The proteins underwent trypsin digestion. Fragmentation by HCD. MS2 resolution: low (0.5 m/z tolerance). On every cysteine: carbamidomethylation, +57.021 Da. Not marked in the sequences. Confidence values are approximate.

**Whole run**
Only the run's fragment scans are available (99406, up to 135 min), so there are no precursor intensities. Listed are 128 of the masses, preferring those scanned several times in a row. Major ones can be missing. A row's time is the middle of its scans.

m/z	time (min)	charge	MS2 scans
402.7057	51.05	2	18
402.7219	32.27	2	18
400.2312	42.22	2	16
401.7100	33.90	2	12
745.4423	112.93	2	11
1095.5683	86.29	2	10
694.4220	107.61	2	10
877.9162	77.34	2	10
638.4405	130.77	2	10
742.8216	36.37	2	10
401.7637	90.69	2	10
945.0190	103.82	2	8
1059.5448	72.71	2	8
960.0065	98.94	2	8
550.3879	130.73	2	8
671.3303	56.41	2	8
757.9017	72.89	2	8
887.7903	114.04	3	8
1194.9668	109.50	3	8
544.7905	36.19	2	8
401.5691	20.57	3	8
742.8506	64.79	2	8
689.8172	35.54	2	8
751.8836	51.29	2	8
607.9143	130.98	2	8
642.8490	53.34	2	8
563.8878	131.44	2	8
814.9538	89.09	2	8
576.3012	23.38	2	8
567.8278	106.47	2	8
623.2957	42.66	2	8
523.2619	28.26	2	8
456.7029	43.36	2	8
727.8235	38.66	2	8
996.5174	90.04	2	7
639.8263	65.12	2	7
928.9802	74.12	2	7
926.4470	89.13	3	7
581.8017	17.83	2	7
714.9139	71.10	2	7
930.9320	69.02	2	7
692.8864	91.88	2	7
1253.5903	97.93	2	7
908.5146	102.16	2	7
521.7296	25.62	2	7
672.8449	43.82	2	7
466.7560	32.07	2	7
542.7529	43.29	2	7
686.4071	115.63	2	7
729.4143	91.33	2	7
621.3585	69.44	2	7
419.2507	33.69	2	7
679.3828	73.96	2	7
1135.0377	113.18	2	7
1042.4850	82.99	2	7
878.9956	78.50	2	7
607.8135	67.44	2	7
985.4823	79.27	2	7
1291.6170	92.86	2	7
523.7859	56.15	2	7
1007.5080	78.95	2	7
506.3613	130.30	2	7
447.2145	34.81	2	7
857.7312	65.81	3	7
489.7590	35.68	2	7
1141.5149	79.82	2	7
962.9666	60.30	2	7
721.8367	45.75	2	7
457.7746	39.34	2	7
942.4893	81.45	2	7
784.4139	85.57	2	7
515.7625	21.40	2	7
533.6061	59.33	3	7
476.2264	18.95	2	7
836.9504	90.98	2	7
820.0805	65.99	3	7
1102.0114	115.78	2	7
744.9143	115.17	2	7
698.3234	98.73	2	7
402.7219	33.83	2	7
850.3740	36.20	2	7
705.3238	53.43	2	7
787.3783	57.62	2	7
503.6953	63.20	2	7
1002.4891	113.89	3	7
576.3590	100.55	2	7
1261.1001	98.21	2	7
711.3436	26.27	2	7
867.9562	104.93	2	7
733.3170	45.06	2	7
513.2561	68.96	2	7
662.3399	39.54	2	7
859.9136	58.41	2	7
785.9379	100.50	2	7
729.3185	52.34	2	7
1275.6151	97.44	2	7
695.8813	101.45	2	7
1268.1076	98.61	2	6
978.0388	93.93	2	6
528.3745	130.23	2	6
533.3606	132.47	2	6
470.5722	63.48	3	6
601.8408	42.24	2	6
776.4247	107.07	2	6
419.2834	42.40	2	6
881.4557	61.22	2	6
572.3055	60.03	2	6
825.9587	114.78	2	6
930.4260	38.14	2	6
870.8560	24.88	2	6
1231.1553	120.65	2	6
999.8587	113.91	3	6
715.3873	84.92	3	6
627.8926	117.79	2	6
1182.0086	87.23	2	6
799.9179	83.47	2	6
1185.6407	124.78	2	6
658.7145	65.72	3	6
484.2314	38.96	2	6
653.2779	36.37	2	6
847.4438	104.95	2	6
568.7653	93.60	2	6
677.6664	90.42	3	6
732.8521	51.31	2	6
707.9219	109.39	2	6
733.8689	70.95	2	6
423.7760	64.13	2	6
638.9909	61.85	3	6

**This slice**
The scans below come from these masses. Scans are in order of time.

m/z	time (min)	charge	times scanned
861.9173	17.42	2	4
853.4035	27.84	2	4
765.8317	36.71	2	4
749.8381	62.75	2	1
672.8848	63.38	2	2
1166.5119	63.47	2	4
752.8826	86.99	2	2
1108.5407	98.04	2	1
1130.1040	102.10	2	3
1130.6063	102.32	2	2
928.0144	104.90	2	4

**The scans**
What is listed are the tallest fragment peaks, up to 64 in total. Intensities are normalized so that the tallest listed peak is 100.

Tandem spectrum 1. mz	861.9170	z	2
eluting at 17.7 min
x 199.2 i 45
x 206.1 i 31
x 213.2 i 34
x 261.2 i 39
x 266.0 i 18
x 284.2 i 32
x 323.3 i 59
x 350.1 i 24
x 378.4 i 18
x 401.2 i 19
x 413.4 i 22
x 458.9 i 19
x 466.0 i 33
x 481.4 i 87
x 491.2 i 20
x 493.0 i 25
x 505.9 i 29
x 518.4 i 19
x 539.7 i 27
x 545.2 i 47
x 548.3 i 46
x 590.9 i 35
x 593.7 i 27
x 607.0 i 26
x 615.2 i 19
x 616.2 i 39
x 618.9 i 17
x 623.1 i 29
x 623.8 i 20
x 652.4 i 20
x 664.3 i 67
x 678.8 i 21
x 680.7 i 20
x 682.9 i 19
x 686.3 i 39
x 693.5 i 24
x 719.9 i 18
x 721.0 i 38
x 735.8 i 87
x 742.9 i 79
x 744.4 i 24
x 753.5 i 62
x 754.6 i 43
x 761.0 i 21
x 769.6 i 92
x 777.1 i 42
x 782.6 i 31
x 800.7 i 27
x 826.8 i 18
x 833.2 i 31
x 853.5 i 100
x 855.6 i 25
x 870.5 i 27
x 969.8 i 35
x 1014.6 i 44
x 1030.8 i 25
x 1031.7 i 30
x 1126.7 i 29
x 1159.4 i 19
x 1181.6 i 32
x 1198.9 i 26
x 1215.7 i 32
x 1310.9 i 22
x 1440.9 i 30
Suggested sequence: QGPPQGQGTQQAQGGQR, probable
Interpreted peaks: [(266.0, "b3-NH3"), (491.2, "b5-NH3"), (545.2, "y5"), (548.3, "b6-NH3"), (616.2, "y6"), (693.5, "b7"), (721.0, "y14++"), (744.4, "y7"), (769.6, "y15++"), (1215.7, "y12"), (1440.9, "y14")]

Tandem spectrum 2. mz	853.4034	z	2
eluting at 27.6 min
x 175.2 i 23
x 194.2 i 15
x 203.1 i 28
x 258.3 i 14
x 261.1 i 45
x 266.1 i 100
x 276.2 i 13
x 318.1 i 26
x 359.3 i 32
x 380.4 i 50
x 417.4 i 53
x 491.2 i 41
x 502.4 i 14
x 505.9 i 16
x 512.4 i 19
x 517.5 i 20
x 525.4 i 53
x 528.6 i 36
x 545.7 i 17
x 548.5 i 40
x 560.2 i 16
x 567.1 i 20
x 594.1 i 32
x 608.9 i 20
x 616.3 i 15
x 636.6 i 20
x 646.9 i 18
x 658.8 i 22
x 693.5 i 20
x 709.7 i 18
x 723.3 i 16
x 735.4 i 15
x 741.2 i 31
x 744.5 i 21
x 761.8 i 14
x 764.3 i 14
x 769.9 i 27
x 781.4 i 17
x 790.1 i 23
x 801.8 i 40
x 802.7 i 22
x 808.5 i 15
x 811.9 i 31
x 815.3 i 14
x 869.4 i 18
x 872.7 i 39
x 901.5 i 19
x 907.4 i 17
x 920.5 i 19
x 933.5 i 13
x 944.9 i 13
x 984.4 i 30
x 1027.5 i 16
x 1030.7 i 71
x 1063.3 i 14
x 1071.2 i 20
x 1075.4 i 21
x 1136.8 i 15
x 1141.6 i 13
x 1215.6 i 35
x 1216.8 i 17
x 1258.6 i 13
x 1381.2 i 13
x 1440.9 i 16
Compared with scan 1, this peptide measures about 17.03 Da lighter. Recurring here: scan 1's y6, y7, y12 and y14.
Suggested sequence: [Gln->pyro-Glu]-QGPPQGQGTQQAQGGQR, confident
Interpreted peaks: [(175.2, "y1"), (266.1, "b3"), (417.4, "y4"), (491.2, "b5"), (548.5, "b6"), (616.3, "y6"), (744.5, "y7"), (872.7, "y8"), (1030.7, "y10"), (1141.6, "y11-NH3"), (1215.6, "y12"), (1216.8, "y12 M+1"), (1440.9, "y14")]

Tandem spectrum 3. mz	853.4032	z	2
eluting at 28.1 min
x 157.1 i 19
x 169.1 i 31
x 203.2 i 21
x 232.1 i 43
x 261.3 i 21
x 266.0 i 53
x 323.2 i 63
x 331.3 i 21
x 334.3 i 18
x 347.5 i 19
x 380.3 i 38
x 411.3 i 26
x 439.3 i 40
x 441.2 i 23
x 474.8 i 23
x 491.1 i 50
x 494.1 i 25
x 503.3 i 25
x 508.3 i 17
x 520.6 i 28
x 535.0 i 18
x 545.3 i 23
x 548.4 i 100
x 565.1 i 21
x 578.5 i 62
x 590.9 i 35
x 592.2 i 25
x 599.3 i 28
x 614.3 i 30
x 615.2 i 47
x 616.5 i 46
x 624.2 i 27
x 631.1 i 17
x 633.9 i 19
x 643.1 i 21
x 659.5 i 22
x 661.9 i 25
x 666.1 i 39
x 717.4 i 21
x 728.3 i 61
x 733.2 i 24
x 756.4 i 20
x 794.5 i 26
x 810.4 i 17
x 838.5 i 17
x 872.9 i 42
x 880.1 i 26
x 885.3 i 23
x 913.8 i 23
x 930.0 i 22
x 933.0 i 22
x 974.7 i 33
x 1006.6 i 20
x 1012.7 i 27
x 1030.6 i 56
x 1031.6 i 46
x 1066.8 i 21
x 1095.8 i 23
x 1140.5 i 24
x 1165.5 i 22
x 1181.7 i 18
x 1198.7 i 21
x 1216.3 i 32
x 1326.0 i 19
The same precursor as scan 2. Recurring here: that scan's b3, b5, b6, y6, y8 and y10.
Suggested sequence: [Gln->pyro-Glu]-QGPPQGQGTQQAQGGQR, confident
Interpreted peaks: [(157.1, "y1-H2O"), (169.1, "b2"), (266.0, "b3"), (491.1, "b5"), (545.3, "y5"), (548.4, "b6"), (616.5, "y6"), (659.5, "b7-NH3"), (733.2, "b8"), (872.9, "y8"), (1030.6, "y10"), (1031.6, "y10 M+1"), (1198.7, "y12-NH3")]

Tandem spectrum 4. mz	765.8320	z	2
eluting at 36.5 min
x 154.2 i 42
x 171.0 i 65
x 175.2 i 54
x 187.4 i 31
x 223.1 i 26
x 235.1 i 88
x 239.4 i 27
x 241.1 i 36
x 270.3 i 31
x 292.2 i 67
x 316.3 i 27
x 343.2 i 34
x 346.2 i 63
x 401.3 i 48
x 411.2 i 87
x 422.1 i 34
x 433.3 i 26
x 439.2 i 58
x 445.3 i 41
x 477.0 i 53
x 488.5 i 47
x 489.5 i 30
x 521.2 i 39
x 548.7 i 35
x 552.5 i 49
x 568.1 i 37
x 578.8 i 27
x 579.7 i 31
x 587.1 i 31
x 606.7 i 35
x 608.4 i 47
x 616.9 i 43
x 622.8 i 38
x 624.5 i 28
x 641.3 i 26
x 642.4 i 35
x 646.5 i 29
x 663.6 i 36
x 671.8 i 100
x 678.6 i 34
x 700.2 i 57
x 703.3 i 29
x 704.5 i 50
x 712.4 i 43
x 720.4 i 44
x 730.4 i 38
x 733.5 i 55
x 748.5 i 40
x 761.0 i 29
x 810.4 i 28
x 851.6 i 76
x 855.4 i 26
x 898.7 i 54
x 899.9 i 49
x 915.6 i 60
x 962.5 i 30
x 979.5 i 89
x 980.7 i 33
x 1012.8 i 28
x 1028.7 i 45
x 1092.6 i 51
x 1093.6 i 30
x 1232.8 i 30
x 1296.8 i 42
Suggested sequence: SM[Oxidation]GFIQENM[Oxidation]DAQK, confident
Interpreted peaks: [(235.1, "b2"), (292.2, "b3"), (346.2, "y3"), (439.2, "b4"), (552.5, "b5"), (608.4, "y5"), (851.6, "y7"), (979.5, "y8"), (1092.6, "y9"), (1093.6, "y9 M+1"), (1296.8, "y11")]

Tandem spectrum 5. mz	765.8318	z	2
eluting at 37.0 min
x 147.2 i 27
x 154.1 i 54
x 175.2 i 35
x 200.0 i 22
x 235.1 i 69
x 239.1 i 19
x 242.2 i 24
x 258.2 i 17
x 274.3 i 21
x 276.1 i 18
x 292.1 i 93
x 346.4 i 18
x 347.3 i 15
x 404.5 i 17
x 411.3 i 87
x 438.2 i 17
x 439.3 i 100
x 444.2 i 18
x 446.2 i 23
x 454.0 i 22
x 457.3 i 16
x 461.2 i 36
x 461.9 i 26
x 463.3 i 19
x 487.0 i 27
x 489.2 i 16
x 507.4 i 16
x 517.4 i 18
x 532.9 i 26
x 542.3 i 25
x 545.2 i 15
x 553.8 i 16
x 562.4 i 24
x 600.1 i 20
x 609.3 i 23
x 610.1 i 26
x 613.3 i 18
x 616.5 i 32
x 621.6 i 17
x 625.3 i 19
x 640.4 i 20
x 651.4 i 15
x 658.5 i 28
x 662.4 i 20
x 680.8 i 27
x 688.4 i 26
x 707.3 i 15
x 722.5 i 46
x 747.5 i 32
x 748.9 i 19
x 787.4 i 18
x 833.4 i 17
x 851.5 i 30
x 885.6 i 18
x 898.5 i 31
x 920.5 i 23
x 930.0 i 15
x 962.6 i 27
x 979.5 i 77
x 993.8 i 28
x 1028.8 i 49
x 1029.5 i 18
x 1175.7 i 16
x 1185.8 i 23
Same precursor as scan 4. The peaks in common include that scan's b2, b3, b4, y3, y7 and y8.
Suggested sequence: SM[Oxidation]GFIQENM[Oxidation]DAQK, confident
Interpreted peaks: [(147.2, "y1"), (235.1, "b2"), (258.2, "y2-NH3"), (274.3, "b3-H2O"), (292.1, "b3"), (346.4, "y3"), (411.3, "a4"), (439.3, "b4"), (444.2, "y4-NH3"), (461.2, "y4"), (662.4, "b6-H2O"), (722.5, "y6"), (833.4, "y7-H2O"), (851.5, "y7"), (962.6, "y8-NH3"), (979.5, "y8")]

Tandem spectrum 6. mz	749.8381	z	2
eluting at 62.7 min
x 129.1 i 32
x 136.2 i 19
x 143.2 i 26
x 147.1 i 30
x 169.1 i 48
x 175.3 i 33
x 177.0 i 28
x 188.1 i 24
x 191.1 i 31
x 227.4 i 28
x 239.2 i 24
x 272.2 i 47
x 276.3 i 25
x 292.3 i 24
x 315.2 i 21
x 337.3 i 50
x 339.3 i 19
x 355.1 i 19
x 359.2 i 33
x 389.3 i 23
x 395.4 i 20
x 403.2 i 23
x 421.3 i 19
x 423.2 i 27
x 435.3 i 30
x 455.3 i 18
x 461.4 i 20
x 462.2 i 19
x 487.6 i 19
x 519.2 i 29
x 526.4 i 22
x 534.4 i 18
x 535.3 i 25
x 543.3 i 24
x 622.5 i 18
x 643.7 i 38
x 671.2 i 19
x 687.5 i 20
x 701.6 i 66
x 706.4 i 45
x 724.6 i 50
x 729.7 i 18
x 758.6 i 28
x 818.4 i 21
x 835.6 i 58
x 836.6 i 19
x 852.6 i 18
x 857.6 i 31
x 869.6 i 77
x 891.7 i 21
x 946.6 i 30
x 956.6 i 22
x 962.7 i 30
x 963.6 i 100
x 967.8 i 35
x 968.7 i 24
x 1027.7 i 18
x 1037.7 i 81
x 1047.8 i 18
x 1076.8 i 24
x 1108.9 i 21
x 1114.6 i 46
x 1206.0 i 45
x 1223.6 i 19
Suggested sequence: SMGFIQENMDAQK, confident
Interpreted peaks: [(147.1, "y1"), (191.1, "a2"), (276.3, "b3"), (395.4, "a4"), (423.2, "b4"), (461.4, "y4"), (706.4, "y6"), (818.4, "y7-NH3"), (835.6, "y7"), (836.6, "y7 M+1"), (963.6, "y8"), (1076.8, "y9"), (1223.6, "y10")]

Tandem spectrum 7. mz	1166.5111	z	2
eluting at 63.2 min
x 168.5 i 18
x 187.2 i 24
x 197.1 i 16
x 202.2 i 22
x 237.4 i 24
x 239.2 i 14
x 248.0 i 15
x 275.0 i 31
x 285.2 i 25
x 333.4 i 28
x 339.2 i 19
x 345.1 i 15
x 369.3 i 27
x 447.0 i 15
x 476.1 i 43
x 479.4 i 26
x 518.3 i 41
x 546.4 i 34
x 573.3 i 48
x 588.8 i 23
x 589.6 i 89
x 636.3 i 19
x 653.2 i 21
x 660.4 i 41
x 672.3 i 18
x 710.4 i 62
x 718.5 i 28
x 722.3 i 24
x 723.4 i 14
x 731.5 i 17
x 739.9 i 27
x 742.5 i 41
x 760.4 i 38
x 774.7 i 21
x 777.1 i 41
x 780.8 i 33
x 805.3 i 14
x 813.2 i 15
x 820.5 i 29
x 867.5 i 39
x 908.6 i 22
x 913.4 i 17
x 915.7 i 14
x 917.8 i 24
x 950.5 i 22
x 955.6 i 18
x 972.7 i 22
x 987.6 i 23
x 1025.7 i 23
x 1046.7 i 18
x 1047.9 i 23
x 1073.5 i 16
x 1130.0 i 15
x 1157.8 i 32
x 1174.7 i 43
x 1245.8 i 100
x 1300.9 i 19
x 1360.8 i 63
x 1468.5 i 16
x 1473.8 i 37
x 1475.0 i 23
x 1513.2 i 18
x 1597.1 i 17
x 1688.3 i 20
Suggested sequence: GEVDEDDVLDAQEEQAAGQSAR, confident
Interpreted peaks: [(187.2, "b2"), (333.4, "y3"), (518.3, "y5"), (589.6, "y6"), (660.4, "y7"), (742.5, "b7-H2O"), (760.4, "b7"), (917.8, "y9"), (972.7, "b9"), (1046.7, "y10"), (1157.8, "precursor-H2O++"), (1174.7, "y11"), (1245.8, "y12"), (1360.8, "y13"), (1473.8, "y14")]

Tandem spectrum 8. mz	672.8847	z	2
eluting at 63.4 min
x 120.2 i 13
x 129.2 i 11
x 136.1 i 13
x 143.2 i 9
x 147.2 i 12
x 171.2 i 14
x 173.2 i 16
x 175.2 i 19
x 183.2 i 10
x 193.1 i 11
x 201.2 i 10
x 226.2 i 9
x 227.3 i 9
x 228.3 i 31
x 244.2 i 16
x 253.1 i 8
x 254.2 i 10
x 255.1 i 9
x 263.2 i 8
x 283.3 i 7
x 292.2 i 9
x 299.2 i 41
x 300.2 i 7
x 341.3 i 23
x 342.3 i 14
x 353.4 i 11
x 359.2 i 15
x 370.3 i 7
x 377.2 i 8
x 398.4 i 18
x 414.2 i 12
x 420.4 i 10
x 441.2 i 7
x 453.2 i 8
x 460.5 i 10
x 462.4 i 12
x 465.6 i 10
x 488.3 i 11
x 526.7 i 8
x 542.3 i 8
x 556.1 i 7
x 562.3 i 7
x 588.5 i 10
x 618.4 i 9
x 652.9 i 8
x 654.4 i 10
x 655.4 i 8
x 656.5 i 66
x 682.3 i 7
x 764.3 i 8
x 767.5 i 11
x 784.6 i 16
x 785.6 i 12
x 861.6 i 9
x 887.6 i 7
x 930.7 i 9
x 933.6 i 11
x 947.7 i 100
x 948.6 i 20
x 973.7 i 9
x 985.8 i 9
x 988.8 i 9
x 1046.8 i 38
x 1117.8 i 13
Suggested sequence: GAVAVYQPALTVR, confident
Interpreted peaks: [(129.2, "b2"), (136.1, "imm Y"), (175.2, "y1"), (228.3, "b3"), (299.2, "b4"), (370.3, "a5"), (398.4, "b5"), (488.3, "y4"), (542.3, "y5-NH3"), (656.5, "y6"), (784.6, "y7"), (930.7, "y8-NH3"), (947.7, "y8"), (948.6, "y8 M+1"), (1046.8, "y9"), (1117.8, "y10")]

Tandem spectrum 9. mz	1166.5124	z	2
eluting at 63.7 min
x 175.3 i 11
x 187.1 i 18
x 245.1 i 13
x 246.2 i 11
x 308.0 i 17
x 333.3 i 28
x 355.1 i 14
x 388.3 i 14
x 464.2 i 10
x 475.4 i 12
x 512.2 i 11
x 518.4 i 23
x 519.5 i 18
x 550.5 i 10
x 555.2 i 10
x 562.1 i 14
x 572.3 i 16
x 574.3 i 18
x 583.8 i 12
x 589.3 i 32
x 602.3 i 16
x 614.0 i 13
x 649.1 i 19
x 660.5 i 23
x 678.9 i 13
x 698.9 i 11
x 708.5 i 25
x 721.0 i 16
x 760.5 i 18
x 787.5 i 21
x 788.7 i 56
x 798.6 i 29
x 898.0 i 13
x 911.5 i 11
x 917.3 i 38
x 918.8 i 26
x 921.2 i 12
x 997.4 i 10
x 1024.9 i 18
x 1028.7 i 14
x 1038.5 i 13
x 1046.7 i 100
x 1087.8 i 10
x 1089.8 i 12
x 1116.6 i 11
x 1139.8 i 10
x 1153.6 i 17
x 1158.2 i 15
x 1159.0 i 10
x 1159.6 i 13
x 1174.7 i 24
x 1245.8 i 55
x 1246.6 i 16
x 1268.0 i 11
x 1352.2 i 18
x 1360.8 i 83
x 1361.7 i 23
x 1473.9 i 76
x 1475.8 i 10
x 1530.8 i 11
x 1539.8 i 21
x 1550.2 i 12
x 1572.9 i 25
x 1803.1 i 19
Same precursor as scan 7. Shared peaks include scan 7's y5, y6, y7, y10, y11, y12, y13 and y14.
Suggested sequence: GEVDEDDVLDAQEEQAAGQSAR, confident
Interpreted peaks: [(175.3, "y1"), (187.1, "b2"), (333.3, "y3"), (518.4, "y5"), (589.3, "y6"), (660.5, "y7"), (760.5, "b7"), (788.7, "y8"), (1028.7, "y10-H2O"), (1046.7, "y10"), (1174.7, "y11"), (1245.8, "y12"), (1246.6, "y12 M+1"), (1360.8, "y13"), (1361.7, "y13 M+1"), (1473.9, "y14"), (1572.9, "y15")]

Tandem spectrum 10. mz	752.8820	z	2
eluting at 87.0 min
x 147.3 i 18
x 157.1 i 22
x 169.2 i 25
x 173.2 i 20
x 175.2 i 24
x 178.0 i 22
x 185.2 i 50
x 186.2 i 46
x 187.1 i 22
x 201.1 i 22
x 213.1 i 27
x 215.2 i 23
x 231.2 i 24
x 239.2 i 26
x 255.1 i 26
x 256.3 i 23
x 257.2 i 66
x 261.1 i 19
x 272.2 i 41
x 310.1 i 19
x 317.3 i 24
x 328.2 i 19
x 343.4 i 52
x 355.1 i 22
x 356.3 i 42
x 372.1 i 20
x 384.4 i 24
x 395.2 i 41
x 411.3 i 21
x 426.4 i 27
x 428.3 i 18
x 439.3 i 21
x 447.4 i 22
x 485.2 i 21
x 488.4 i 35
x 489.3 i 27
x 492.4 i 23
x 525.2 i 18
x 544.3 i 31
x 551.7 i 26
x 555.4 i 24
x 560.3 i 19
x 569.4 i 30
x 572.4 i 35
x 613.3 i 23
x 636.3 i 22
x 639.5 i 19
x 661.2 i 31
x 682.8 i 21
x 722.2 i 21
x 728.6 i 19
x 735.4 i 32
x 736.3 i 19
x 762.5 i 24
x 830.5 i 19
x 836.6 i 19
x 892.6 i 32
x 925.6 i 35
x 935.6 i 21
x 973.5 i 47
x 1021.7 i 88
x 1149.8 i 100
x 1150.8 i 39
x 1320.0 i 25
Suggested sequence: GQAVQEMFASIAPR, confident
Interpreted peaks: [(169.2, "b2-NH3"), (175.2, "y1"), (239.2, "b3-H2O"), (257.2, "b3"), (272.2, "y2"), (328.2, "a4"), (343.4, "y3"), (356.3, "b4"), (439.3, "y4-NH3"), (613.3, "b6"), (892.6, "y8"), (1021.7, "y9"), (1149.8, "y10"), (1150.8, "y10 M+1")]

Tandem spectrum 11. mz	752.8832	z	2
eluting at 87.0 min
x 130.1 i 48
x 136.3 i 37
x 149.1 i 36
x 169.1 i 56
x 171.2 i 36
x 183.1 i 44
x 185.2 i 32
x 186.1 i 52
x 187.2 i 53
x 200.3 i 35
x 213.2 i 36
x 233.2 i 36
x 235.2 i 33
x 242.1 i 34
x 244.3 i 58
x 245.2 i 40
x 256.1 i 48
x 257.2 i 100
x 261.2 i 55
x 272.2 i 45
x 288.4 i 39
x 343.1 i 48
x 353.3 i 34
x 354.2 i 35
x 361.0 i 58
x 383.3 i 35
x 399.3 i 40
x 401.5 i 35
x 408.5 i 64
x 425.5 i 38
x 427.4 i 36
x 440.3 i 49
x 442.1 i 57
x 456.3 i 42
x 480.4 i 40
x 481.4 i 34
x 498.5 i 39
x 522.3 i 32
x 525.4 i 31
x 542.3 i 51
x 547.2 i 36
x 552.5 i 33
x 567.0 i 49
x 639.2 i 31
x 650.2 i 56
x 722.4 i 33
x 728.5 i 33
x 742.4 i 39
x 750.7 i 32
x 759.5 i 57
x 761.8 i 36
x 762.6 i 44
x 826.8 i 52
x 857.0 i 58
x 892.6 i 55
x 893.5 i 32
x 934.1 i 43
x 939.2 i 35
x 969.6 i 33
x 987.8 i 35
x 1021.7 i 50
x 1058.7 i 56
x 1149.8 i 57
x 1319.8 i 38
Same precursor as scan 10 and at about the same time. Shared peaks include that scan's b3, y2, y3, y8, y9 and y10.
Suggested sequence: GQAVQEMFASIAPR, confident
Interpreted peaks: [(169.1, "b2-NH3"), (186.1, "b2"), (257.2, "b3"), (272.2, "y2"), (343.1, "y3"), (456.3, "y4"), (892.6, "y8"), (893.5, "y8 M+1"), (1021.7, "y9"), (1149.8, "y10"), (1319.8, "y12")]

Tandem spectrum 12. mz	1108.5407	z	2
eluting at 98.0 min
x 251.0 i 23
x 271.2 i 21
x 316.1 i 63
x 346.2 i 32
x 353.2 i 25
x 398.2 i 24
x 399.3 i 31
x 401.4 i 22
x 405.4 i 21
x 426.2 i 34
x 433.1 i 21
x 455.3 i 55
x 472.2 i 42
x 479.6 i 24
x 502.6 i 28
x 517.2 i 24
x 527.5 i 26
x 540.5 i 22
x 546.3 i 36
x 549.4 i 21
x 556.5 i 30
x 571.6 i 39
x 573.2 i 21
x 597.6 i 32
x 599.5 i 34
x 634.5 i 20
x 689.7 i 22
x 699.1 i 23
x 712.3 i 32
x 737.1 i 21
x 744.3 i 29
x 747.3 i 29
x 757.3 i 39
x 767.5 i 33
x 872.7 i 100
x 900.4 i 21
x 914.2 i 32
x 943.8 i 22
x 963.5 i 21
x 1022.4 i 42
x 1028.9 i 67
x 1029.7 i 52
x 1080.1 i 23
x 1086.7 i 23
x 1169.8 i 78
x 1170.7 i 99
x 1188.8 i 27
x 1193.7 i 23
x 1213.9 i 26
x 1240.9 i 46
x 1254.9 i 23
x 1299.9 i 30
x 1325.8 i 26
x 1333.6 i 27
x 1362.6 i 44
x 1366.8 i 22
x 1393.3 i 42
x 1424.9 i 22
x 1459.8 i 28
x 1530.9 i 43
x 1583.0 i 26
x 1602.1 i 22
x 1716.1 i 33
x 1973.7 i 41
Suggested sequence: SVDEAIAACGDVPEIMVIGGGR, possible
Interpreted peaks: [(271.2, "y3-H2O"), (346.2, "y4"), (540.5, "y6-H2O"), (689.7, "y7"), (757.3, "b8"), (1028.9, "y10"), (1029.7, "y10 M+1"), (1188.8, "b12"), (1299.9, "y13"), (1459.8, "y14"), (1530.9, "y15"), (1602.1, "y16")]

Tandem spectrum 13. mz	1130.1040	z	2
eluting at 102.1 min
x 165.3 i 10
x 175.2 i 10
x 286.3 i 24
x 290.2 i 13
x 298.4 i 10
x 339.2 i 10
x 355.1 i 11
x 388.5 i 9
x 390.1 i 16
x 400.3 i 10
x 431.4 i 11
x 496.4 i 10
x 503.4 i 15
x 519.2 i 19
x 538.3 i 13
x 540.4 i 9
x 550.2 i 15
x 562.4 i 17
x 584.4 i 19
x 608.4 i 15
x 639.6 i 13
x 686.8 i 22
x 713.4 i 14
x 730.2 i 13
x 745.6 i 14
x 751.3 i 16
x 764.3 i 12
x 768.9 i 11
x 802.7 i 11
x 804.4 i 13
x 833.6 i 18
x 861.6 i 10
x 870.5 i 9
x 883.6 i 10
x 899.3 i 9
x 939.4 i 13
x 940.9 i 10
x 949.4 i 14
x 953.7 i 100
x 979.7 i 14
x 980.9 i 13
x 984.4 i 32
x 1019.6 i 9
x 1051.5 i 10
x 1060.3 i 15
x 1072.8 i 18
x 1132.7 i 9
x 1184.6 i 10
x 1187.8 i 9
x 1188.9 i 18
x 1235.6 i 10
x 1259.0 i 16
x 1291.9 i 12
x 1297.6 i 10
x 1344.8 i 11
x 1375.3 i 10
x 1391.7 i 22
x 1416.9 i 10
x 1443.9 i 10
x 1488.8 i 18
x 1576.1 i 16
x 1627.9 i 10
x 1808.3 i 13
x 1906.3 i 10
Suggested sequence: LIGAPPGYVGFDQGGLLTDAVAK, probable
Interpreted peaks: [(388.5, "y4"), (503.4, "y5"), (870.5, "y9-NH3"), (1072.8, "y11 or b11"), (1187.8, "y12 or b12"), (1391.7, "y14"), (1808.3, "y18")]

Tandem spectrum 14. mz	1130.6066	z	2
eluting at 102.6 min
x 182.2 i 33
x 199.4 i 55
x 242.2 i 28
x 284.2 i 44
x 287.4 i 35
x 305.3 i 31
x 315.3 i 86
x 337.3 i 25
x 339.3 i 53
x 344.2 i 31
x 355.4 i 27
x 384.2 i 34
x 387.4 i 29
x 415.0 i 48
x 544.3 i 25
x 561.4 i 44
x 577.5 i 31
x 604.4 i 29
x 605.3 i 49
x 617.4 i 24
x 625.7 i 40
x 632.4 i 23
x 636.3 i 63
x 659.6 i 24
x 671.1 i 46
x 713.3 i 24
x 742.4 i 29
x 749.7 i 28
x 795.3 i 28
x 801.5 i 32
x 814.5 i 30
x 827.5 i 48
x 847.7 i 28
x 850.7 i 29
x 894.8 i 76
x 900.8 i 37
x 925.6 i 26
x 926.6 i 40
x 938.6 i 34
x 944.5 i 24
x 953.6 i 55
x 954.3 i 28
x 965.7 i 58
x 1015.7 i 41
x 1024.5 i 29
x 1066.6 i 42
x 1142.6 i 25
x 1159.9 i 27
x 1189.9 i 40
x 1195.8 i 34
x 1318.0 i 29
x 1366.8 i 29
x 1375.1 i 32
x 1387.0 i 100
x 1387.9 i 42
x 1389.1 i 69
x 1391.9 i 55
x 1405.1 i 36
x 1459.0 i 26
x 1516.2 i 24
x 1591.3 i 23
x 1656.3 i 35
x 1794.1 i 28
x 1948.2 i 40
Suggested sequence: LIGAPPGYVGFDQGGLLTDAVAK at M+1, likely
Interpreted peaks: [(199.4, "a2"), (284.2, "b3"), (337.3, "b4-H2O"), (355.4, "b4"), (604.4, "y6"), (827.5, "y16++"), (850.7, "b9-H2O"), (925.6, "b10"), (944.5, "y10"), (1391.9, "y14")]

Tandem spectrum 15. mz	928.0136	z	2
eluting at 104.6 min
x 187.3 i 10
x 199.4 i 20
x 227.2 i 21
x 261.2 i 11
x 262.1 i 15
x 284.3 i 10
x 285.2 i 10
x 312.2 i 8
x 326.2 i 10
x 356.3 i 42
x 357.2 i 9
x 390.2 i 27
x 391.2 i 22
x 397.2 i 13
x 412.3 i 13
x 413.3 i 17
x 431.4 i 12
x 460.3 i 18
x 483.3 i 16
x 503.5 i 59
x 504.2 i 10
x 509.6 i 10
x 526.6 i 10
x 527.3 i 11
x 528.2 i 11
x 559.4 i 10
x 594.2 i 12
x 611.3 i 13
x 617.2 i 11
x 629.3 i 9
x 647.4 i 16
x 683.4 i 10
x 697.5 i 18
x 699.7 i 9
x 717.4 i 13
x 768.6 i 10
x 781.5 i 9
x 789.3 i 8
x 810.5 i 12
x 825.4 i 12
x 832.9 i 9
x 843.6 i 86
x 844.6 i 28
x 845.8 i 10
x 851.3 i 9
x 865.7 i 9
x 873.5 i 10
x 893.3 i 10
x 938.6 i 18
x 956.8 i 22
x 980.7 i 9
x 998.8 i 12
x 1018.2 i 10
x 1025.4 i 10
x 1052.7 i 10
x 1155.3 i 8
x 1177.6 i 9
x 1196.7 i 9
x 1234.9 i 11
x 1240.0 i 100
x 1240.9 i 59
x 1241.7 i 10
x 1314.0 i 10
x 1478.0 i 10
Suggested sequence: IIEFLPSVIPGADADAVK, probable
Interpreted peaks: [(199.4, "a2"), (227.2, "b2"), (356.3, "b3"), (357.2, "b3 M+1"), (503.5, "y5 or b4"), (843.6, "y9"), (844.6, "y9 M+1"), (938.6, "y10-H2O"), (956.8, "y10"), (1240.0, "y13"), (1240.9, "y13 M+1")]

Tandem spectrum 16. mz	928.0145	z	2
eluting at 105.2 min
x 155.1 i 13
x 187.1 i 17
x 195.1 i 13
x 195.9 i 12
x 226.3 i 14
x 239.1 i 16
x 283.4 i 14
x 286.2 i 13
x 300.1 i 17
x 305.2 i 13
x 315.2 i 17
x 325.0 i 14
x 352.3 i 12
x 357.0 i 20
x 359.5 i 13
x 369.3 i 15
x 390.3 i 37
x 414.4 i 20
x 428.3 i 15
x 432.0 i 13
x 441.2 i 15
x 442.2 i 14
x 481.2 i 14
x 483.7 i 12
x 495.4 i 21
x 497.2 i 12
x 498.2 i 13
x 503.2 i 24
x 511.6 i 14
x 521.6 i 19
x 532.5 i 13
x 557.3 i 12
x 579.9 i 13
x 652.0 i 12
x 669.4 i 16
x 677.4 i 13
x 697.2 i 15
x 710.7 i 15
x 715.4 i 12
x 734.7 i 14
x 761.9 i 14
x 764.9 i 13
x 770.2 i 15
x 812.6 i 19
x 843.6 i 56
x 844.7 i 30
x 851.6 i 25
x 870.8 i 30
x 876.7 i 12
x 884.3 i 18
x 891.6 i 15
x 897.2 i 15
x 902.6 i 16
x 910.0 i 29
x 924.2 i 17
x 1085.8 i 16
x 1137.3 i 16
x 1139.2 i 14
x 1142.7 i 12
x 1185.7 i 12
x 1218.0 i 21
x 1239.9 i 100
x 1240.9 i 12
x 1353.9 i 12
Suggested sequence: IIEFLPSVIPGADADAVK, probable
Interpreted peaks: [(503.2, "y5 or b4"), (843.6, "y9"), (844.7, "y9 M+1"), (1142.7, "y12"), (1239.9, "y13"), (1240.9, "y13 M+1")]

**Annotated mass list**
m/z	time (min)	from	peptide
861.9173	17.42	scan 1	QGPPQGQGTQQAQGGQR
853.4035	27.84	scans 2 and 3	[Gln->pyro-Glu]-QGPPQGQGTQQAQGGQR
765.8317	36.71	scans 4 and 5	SM[Oxidation]GFIQENM[Oxidation]DAQK
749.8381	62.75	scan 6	SMGFIQENMDAQK
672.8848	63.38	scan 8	GAVAVYQPALTVR
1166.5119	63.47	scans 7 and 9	GEVDEDDVLDAQEEQAAGQSAR
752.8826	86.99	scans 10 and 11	GQAVQEMFASIAPR
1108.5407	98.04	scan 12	SVDEAIAACGDVPEIMVIGGGR (uncertain)
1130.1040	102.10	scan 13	LIGAPPGYVGFDQGGLLTDAVAK
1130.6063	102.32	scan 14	LIGAPPGYVGFDQGGLLTDAVAK at M+1 (uncertain)
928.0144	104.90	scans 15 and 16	IIEFLPSVIPGADADAVK